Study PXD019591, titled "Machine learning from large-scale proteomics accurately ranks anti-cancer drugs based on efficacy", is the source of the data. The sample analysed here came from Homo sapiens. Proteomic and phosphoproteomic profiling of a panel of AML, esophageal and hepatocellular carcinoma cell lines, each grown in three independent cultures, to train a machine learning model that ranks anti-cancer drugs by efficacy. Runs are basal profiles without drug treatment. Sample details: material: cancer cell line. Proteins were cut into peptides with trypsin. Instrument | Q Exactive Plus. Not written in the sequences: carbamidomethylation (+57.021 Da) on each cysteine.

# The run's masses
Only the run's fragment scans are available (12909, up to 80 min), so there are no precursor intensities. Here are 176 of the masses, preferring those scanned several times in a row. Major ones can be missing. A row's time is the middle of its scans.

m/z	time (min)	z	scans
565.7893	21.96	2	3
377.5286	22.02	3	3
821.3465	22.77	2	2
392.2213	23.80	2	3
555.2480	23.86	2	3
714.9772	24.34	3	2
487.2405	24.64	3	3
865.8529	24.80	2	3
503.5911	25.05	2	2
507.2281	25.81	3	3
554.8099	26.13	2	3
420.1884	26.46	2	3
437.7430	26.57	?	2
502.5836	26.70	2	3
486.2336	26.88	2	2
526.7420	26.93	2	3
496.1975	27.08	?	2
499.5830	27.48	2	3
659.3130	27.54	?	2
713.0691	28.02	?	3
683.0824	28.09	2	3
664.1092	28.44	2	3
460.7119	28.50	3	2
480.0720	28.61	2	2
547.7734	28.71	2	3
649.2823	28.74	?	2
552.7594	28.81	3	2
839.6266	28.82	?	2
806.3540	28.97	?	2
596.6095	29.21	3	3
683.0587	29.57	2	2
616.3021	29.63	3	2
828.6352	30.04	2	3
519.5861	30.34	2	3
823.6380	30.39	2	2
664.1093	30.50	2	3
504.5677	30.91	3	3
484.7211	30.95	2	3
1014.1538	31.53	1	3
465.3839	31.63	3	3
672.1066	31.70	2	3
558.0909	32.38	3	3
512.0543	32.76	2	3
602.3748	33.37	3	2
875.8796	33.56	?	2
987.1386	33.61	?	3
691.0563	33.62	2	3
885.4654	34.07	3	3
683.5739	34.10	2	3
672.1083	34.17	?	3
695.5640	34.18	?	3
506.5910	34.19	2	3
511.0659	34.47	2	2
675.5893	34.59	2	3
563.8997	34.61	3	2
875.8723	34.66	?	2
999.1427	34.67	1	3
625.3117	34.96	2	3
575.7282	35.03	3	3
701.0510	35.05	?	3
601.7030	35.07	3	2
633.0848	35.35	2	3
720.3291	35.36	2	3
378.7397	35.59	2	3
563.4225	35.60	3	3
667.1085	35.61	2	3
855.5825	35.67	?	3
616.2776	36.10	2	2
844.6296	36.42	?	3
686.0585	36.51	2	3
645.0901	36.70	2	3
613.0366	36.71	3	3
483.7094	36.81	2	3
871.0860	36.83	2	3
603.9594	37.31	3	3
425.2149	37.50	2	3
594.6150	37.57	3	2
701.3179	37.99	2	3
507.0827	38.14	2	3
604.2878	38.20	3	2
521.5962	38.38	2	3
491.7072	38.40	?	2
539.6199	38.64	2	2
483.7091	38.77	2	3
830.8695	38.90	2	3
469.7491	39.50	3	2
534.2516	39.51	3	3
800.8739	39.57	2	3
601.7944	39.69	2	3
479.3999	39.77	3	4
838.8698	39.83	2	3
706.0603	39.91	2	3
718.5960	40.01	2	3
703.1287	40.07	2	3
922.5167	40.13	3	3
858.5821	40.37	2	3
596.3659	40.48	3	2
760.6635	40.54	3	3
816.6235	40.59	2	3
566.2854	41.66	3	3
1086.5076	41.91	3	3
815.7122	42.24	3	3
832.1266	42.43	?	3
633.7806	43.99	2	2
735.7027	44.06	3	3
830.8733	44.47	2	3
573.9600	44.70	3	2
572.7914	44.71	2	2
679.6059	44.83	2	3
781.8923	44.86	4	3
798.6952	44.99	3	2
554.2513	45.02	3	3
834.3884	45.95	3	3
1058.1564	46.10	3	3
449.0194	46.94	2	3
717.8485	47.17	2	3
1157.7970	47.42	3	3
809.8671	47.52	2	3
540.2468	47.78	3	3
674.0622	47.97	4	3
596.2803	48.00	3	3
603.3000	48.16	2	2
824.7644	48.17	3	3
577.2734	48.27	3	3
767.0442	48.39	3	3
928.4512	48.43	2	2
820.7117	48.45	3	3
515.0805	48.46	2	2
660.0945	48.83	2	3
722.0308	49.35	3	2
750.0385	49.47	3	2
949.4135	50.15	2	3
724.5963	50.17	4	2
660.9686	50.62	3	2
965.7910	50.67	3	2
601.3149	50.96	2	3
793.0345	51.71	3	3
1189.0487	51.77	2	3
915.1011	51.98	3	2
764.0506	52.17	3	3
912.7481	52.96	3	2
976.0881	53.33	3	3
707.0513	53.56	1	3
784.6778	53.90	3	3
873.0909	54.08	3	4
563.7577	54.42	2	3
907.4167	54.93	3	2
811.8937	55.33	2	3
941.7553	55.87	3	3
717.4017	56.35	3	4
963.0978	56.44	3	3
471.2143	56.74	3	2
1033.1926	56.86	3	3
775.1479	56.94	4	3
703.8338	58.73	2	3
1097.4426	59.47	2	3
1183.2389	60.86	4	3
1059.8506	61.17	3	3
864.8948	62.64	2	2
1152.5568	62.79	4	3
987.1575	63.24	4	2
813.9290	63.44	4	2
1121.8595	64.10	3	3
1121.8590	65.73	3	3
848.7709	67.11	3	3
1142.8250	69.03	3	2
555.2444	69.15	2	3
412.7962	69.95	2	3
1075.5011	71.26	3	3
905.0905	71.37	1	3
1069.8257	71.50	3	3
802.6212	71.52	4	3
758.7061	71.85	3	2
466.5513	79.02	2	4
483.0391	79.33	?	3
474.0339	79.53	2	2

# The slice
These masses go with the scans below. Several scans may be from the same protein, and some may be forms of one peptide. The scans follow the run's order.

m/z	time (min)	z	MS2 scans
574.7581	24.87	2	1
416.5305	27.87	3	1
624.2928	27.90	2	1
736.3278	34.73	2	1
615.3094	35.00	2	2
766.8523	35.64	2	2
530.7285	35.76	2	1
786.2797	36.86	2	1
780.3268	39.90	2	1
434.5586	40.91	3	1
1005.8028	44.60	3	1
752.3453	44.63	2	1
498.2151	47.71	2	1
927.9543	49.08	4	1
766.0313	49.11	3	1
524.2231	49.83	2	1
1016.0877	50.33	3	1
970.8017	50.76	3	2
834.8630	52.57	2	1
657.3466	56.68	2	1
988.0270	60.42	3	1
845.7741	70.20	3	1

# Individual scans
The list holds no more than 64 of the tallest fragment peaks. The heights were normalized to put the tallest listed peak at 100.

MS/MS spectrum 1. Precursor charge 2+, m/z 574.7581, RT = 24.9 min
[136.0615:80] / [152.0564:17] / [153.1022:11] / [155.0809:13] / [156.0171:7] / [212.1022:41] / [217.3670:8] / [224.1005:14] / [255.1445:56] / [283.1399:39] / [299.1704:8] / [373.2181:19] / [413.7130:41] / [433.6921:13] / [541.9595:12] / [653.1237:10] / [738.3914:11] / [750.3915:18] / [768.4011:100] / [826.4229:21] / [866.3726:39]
Candidates, best first: {"GPGAPAASS(+79.97)PTR": "65%", "GPGAPAAS(+79.97)SPTR": "25%"}
The site of the modification is ambiguous.
Fragments explained for the leading candidate: 373.2181 y3 +PTR; 866.3726 y8; 433.6921 y8²⁺; 155.0809 b2 +GP; 212.1022 b3 +G; 283.1399 b4 +A; 768.4011 y8-H3PO4; 255.1445 a4

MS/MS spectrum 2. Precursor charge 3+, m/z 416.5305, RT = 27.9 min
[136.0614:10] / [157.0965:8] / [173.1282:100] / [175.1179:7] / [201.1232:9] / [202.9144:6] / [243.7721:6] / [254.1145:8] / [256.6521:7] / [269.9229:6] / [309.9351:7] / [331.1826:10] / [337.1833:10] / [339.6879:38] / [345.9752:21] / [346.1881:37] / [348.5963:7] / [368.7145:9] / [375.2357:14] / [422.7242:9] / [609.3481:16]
Candidates, best first: {"SLSPSS(+79.97)PHTVR": "70%", "SLS(+79.97)PSSPHTVR": "25%", "SLSPS(+79.97)SPHTVR": "5%"}
The site of the modification is ambiguous.
Fragments explained for the leading candidate: 175.1179 y1 +R; 375.2357 y3 +TV; 256.6521 y4²⁺ +H; 609.3481 y5 +P; 201.1232 b2 +SL; 339.6879 y6-H3PO4²⁺; 173.1282 a2

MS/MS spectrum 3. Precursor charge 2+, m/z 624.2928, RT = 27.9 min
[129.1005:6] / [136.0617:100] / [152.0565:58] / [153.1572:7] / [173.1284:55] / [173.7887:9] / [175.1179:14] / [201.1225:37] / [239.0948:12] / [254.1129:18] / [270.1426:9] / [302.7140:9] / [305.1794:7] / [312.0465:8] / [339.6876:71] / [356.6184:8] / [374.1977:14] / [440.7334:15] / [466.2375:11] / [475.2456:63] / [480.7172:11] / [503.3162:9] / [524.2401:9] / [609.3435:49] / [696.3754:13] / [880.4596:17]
Candidates, best first: {"SLS(+79.97)PSSPHTVR": "99%"}
Peaks accounted for: 175.1179 y1 +R; 609.3435 y5; 305.1794 y5²⁺; 696.3754 y6 +S; 880.4596 y8 +PS; 440.7334 y8²⁺; 201.1225 b2 +SL; 339.6876 y6-H2O²⁺; 475.2456 y9-H3PO4²⁺; 270.1426 b3-H3PO4; 173.1284 a2

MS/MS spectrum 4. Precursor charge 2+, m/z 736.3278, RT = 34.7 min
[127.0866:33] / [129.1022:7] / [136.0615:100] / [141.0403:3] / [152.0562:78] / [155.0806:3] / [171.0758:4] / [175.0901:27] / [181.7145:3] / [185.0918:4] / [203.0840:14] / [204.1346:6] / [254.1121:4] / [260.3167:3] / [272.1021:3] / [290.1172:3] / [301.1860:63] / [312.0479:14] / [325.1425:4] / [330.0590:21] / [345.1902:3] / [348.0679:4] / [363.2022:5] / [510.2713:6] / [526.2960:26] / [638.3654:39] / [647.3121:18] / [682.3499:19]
Candidates, best first: {"AMSTTSISS(+79.97)PQPGK": "65%", "AMSTTSIS(+79.97)SPQPGK": "20%"}
The site of the modification is ambiguous.
Fragments explained for the leading candidate: 204.1346 y2 +GK; 301.1860 y3 +P; 526.2960 y5 +PQ; 203.0840 b2 +AM; 290.1172 b3 +S; 129.1022 y1-H2O; 682.3499 y7-H3PO4; 272.1021 b3-H2O; 175.0901 a2

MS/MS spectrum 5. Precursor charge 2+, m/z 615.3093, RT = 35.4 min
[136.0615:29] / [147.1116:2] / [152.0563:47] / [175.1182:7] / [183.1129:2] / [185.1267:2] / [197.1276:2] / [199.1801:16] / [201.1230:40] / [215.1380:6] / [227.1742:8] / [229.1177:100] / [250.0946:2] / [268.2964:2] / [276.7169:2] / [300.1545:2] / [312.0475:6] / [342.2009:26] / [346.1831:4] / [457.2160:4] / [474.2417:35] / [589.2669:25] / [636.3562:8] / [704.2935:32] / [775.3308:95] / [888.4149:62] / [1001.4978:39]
Candidates, best first: unknown

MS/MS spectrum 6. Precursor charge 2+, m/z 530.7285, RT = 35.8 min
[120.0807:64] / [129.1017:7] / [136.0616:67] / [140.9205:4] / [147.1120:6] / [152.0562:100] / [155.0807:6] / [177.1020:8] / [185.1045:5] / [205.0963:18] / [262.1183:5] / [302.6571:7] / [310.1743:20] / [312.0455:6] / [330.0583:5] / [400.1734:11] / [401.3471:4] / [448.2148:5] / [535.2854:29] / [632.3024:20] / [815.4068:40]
Candidates, best first: {"FGGPS(+79.97)PQYK": "99%"}
Peaks accounted for: 147.1120 y1 +K; 310.1743 y2 +Y; 535.2854 y4 +PQ; 400.1734 y6²⁺ +PS(+79.97); 205.0963 b2 +FG; 262.1183 b3 +G; 129.1017 y1-H2O; 302.6571 y5-H3PO4²⁺; 815.4068 y8-H3PO4; 177.1020 a2; 155.0807 internal GP; 120.0807 F immonium

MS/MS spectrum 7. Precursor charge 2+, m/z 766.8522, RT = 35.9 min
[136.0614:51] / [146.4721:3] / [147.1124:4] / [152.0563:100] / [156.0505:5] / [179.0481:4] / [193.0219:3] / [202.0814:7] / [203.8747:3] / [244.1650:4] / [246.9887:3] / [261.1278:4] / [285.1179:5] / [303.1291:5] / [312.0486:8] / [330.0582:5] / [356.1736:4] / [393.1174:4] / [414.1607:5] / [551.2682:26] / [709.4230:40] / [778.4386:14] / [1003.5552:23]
Candidates, best first: {"SNTEPQS(+79.97)PPIASPK": "99%"}
Peaks accounted for: 147.1124 y1 +K; 244.1650 y2 +P; 709.4230 y7; 551.2682 y10²⁺ +PQS(+79.97); 202.0814 b2 +SN; 303.1291 b3 +T; 778.4386 y8-H3PO4; 1003.5552 y10-H3PO4; 285.1179 b3-H2O; 414.1607 b4-H2O; 393.1174 internal PQS(+79.97)

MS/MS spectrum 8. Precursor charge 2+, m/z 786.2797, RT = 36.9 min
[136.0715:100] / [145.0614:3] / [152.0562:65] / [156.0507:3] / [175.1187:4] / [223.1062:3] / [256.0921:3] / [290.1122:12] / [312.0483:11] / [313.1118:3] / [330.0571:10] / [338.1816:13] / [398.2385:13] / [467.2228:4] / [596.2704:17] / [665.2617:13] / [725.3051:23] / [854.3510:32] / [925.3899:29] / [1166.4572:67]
Candidates, best first: {"GSYGS(+79.97)DAEEEEYR": "99%"}
Peaks accounted for: 175.1187 y1 +R; 338.1816 y2 +Y; 467.2228 y3 +E; 596.2704 y4 +E; 725.3051 y5 +E; 854.3510 y6 +E; 925.3899 y7 +A; 145.0614 b2 +GS; 1166.4572 y10-H3PO4; 665.2617 y11-H3PO4²⁺; 290.1122 b3-H2O

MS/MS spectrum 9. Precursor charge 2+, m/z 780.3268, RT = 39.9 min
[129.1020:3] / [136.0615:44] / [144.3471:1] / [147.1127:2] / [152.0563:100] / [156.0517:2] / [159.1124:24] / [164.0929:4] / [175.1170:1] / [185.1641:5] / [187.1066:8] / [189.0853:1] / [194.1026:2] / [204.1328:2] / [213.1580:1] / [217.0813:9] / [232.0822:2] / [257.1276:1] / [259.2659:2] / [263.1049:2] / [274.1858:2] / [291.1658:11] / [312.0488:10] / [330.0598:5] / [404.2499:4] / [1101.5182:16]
Candidates, best first: {"SVSEINS(+79.97)DDELSGK": "65%", "SVS(+79.97)EINSDDELSGK": "20%"}
The site of the modification is ambiguous.
Fragments explained for the leading candidate: 147.1127 y1 +K; 204.1328 y2 +G; 291.1658 y3 +S; 404.2499 y4 +L; 187.1066 b2 +SV; 129.1020 y1-H2O; 159.1124 a2

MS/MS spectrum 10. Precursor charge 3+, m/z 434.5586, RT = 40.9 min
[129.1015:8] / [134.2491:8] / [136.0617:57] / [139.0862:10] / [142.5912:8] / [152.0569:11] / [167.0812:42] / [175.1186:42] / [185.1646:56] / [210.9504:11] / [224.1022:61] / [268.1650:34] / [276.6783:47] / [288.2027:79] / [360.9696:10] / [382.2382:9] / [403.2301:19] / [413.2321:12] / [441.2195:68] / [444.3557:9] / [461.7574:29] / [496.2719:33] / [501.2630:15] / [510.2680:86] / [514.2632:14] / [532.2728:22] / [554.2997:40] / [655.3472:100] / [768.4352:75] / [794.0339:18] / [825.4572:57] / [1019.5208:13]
Candidates, best first: {"IVS(+79.97)PGLTIHER": "99%"}
Peaks accounted for: 175.1186 y1 +R; 441.2195 y3 +HE; 554.2997 y4 +I; 655.3472 y5 +T; 768.4352 y6 +L; 825.4572 y7 +G; 413.2321 y7²⁺; 461.7574 y8²⁺ +P; 496.2719 y9-H3PO4²⁺; 185.1646 a2; 268.1650 internal PGL

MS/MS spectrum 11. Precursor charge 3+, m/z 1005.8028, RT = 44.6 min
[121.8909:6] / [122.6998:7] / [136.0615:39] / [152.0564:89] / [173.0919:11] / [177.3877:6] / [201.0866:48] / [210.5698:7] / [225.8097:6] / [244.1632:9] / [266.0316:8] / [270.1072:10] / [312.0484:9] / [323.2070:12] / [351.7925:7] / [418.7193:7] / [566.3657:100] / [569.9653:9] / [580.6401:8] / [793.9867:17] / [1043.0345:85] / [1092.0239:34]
Candidates, best first: {"AESSSGGGTVPSSAGILEQGPSPGDGS(+79.97)PPKPK": "40%", "AESSSGGGTVPSSAGILEQGPS(+79.97)PGDGSPPKPK": "15%"}
The site of the modification is ambiguous.
Fragments explained for the leading candidate: 244.1632 y2 +PK; 566.3657 y5 +PPK; 1092.0239 y22²⁺; 201.0866 b2 +AE; 1043.0345 y22-H3PO4²⁺; 270.1072 b3-H2O; 173.0919 a2; 323.2070 internal PPK

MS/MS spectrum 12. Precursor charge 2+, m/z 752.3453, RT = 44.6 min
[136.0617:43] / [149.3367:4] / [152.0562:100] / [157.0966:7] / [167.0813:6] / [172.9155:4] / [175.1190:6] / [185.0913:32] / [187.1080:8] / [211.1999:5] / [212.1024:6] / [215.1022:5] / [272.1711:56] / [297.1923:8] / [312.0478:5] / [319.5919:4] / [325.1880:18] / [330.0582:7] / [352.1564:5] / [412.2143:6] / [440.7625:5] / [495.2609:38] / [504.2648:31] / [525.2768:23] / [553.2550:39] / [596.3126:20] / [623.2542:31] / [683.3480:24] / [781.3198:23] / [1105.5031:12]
Candidates, best first: {"DVPSPGGLSAPSS(+79.97)PR": "95%", "DVPSPGGLSAPS(+79.97)SPR": "5%"}
The site of the modification is ambiguous.
Fragments explained for the leading candidate: 175.1190 y1 +R; 272.1711 y2 +P; 623.2542 y5 +PSS(+79.97); 781.3198 y7 +SA; 1105.5031 y11; 215.1022 b2 +DV; 553.2550 b6; 525.2768 y5-H3PO4; 596.3126 y6-H3PO4; 683.3480 y7-H3PO4; 504.2648 y11-H3PO4²⁺; 187.1080 a2; 157.0966 internal PS-CO; 167.0813 internal PS-H2O; 185.0913 internal PS; 212.1024 internal PGG; 325.1880 internal PGGL

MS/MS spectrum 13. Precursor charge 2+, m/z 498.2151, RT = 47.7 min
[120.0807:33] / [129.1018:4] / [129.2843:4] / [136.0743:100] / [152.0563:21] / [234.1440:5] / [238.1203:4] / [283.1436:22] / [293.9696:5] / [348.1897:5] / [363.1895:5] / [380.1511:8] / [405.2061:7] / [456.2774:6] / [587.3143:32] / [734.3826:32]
Candidates, best first: {"YFS(+79.97)LGNSK": "98%"}
Peaks accounted for: 234.1440 y2 +SK; 348.1897 y3 +N; 405.2061 y4 +G; 129.1018 y1-H2O; 587.3143 y6-H3PO4; 734.3826 y7-H3PO4; 283.1436 a2; 120.0807 F immonium; 136.0743 Y immonium

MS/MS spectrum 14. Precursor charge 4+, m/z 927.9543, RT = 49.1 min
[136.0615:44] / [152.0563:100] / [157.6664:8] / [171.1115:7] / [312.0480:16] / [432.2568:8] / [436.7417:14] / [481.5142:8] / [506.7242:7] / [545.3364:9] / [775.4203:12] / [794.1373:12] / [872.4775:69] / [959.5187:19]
Candidates, best first: none found

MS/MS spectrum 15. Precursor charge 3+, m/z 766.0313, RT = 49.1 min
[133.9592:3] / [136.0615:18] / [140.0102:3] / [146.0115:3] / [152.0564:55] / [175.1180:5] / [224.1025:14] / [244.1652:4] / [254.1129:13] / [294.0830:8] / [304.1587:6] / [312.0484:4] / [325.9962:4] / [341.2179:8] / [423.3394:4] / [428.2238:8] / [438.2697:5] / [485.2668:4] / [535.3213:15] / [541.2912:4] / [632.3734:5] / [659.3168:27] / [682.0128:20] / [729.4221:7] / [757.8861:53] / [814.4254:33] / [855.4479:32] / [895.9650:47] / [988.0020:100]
Candidates, best first: unassigned

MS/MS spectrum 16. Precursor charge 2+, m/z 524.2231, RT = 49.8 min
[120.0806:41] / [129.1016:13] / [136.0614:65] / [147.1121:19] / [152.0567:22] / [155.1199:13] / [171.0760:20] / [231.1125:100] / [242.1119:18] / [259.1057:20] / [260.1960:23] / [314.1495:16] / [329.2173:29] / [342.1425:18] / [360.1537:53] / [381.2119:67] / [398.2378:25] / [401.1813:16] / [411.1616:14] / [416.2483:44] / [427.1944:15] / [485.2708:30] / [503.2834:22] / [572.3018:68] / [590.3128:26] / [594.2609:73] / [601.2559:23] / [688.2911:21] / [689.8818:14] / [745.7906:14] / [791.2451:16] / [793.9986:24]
Candidates, best first: {"(-17.03)-QFTSSSS(+79.97)IK": "98%"}
Peaks accounted for: 147.1121 y1 +K; 260.1960 y2 +I; 427.1944 y3 +S(+79.97); 601.2559 y5 +SS; 688.2911 y6 +S; 259.1057 b2 +(-17.03)-QF; 360.1537 b3 +T; 129.1016 y1-H2O; 329.2173 y3-H3PO4; 416.2483 y4-H3PO4; 503.2834 y5-H3PO4; 590.3128 y6-H3PO4; 342.1425 b3-H2O; 231.1125 a2; 120.0806 F immonium

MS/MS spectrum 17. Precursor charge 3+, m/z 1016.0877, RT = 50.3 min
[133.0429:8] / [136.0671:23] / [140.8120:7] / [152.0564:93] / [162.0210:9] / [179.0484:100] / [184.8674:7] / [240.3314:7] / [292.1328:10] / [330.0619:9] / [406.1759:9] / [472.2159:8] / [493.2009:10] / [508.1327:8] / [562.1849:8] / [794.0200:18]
Candidates, best first: {"S(+79.97)PATPQAKPDGVTATAADEEEDEYSGGLC": "25%", "SPAT(+79.97)PQAKPDGVTATAADEEEDEYSGGLC": "15%", "SPATPQAKPDGVTAT(+79.97)AADEEEDEYSGGLC": "5%"}
The site of the modification is ambiguous.
Fragments explained for the leading candidate: 179.0484 y1 +C; 292.1328 y2 +L; 406.1759 y4 +GG; 493.2009 y5 +S; 133.0429 C(cam) immonium

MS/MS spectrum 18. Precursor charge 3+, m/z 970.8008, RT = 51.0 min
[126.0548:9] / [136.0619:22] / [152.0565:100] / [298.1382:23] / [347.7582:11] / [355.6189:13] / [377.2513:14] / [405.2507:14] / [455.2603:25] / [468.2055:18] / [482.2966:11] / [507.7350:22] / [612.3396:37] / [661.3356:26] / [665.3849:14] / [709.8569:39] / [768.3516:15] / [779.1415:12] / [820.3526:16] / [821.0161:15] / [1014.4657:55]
Candidates, best first: {"ATAPEAPSPPSADVNSPPPLPPPTS(+79.97)PGGPK": "55%", "ATAPEAPSPPSADVNSPPPLPPPT(+79.97)SPGGPK": "5%"}
The site of the modification is ambiguous.
Fragments explained for the leading candidate: 455.2603 y5; 820.3526 y8 +PTS(+79.97); 1014.4657 y10 +PP; 507.7350 y10²⁺; 661.3356 y13²⁺ +PPL; 709.8569 y14²⁺ +P; 612.3396 y13-H3PO4²⁺; 298.1382 internal APE; 405.2507 internal PPPL; 468.2055 internal PPSAD

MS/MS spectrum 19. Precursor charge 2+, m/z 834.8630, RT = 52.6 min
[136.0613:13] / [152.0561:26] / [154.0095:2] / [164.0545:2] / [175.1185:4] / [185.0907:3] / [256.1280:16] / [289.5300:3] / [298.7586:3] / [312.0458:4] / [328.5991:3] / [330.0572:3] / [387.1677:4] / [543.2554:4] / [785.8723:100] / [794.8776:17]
Candidates, best first: {"(+42.01)-AAAMVPGRSES(+79.97)WER": "45%", "(+42.01)-AAAMVPGRS(+79.97)ESWER": "45%"}
The site of the modification is ambiguous.
Fragments explained for the leading candidate: 175.1185 y1 +R; 185.0907 b2 +(+42.01)-AA; 256.1280 b3 +A; 387.1677 b4 +M; 543.2554 y9-H3PO4²⁺; 785.8723 precursor-H3PO4²⁺

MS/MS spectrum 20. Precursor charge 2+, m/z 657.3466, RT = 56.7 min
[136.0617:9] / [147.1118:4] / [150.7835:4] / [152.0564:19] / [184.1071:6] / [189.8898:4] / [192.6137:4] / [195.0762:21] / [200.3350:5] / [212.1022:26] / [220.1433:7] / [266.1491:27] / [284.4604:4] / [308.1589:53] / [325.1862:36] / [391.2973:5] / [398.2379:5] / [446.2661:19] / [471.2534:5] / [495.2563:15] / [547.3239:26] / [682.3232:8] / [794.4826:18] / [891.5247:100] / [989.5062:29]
Candidates, best first: {"NPLPPILGS(+79.97)PTK": "80%", "NPLPPILGSPT(+79.97)K": "20%"}
The site of the modification is ambiguous.
Fragments explained for the leading candidate: 147.1118 y1 +K; 682.3232 y6; 989.5062 y9 +PPI; 495.2563 y9²⁺; 212.1022 b2 +NP; 325.1862 b3 +L; 471.2534 y5-H3PO4; 794.4826 y8-H3PO4; 891.5247 y9-H3PO4; 446.2661 y9-H3PO4²⁺; 195.0762 b2-NH3; 308.1589 b3-NH3; 184.1071 a2

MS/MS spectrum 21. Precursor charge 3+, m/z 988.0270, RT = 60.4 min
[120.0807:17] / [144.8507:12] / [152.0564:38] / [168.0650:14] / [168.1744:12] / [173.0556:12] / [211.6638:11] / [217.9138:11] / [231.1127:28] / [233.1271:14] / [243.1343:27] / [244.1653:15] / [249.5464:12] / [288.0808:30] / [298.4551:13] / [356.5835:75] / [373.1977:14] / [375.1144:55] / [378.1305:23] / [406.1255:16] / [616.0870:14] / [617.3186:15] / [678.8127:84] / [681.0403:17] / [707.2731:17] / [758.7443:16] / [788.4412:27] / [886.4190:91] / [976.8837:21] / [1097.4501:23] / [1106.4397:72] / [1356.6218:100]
Candidates, best first: {"DGDSYDPYDFS(+79.97)DTEEEMPQVHT(+79.97)PK": "35%", "DGDSYDPY(+79.97)DFSDTEEEMPQVHT(+79.97)PK": "35%", "DGDSYDPYDFSDT(+79.97)EEEMPQVHT(+79.97)PK": "20%"}
The site of the modification is ambiguous.
Fragments explained for the leading candidate: 244.1653 y2 +PK; 886.4190 y7; 173.0556 b2 +DG; 288.0808 b3 +D; 375.1144 b4 +S; 788.4412 y7-H3PO4; 1106.4397 y18-H3PO4²⁺; 120.0807 F immonium

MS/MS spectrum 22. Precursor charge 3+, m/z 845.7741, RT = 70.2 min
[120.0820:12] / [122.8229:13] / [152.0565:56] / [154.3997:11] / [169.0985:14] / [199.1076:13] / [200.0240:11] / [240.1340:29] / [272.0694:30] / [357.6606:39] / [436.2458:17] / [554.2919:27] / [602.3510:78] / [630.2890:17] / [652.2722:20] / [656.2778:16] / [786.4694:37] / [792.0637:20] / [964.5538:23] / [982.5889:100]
Candidates, best first: {"DPAGDISVT(+79.97)PPAPAALPVALPTVASK": "50%", "DPAGDIS(+79.97)VTPPAPAALPVALPTVASK": "10%"}
The site of the modification is ambiguous.
Fragments explained for the leading candidate: 602.3510 y6; 786.4694 y8 +AL; 982.5889 y10 +PV; 656.2778 b7; 240.1340 internal APA

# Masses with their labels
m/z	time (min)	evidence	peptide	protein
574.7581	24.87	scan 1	GPGAPAASS(+79.97)PTR (site uncertain)	CRYBG2
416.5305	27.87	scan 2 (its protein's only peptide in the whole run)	SLSPSS(+79.97)PHTVR (site uncertain)	MUC5B (rests on one peptide)
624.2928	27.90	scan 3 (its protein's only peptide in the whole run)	SLS(+79.97)PSSPHTVR	MUC5B (rests on one peptide)
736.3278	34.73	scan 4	AMSTTSISS(+79.97)PQPGK (site uncertain)	DBNL
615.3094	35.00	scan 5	unknown	-
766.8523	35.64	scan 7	SNTEPQS(+79.97)PPIASPK	TMF1
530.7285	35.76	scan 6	FGGPS(+79.97)PQYK	USP54
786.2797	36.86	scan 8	GSYGS(+79.97)DAEEEEYR	TJP2
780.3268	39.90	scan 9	SVSEINS(+79.97)DDELSGK (site uncertain)	TMF1
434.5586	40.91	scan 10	IVS(+79.97)PGLTIHER	SYTL2
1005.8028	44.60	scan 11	AESSSGGGTVPSSAGILEQGPSPGDGS(+79.97)PPKPK (only a guess)	ARHGAP17, if the peptide is right
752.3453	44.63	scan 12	DVPSPGGLSAPSS(+79.97)PR (site uncertain)	CRYBG2
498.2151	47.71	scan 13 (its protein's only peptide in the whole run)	YFS(+79.97)LGNSK	SHB (rests on one peptide)
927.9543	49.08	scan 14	unknown	-
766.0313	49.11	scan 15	unknown	-
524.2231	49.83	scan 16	(-17.03)-QFTSSSS(+79.97)IK	KRT17 (or a close relative), a contaminant
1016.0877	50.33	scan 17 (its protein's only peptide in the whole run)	S(+79.97)PATPQAKPDGVTATAADEEEDEYSGGLC (only a guess)	NAPG, if the peptide is right (rests on one peptide)
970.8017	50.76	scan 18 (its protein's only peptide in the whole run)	ATAPEAPSPPSADVNSPPPLPPPTS(+79.97)PGGPK (uncertain)	ZFPM1, if the peptide is right (rests on one peptide)
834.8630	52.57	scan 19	(+42.01)-AAAMVPGRSES(+79.97)WER (site uncertain)	DNPH1
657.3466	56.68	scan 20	NPLPPILGS(+79.97)PTK (site uncertain)	ULK1
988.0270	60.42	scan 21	DGDSYDPYDFS(+79.97)DTEEEMPQVHT(+79.97)PK (site uncertain)	MCM3
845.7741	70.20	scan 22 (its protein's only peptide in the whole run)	DPAGDISVT(+79.97)PPAPAALPVALPTVASK (uncertain)	PATJ, if the peptide is right (rests on one peptide)

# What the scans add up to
- Scans 1 and 12: 2 peptides of Beta/gamma crystallin domain-containing protein 2 (CRYBG2, Q8N1P7). These scans cover residues 429-443 and 466-477 of its 1661 residues.
- Scans 7 and 9: 2 peptides of TATA element modulatory factor (TMF1, P82094). These scans cover residues 66-79 and 338-351 of its 1093 residues.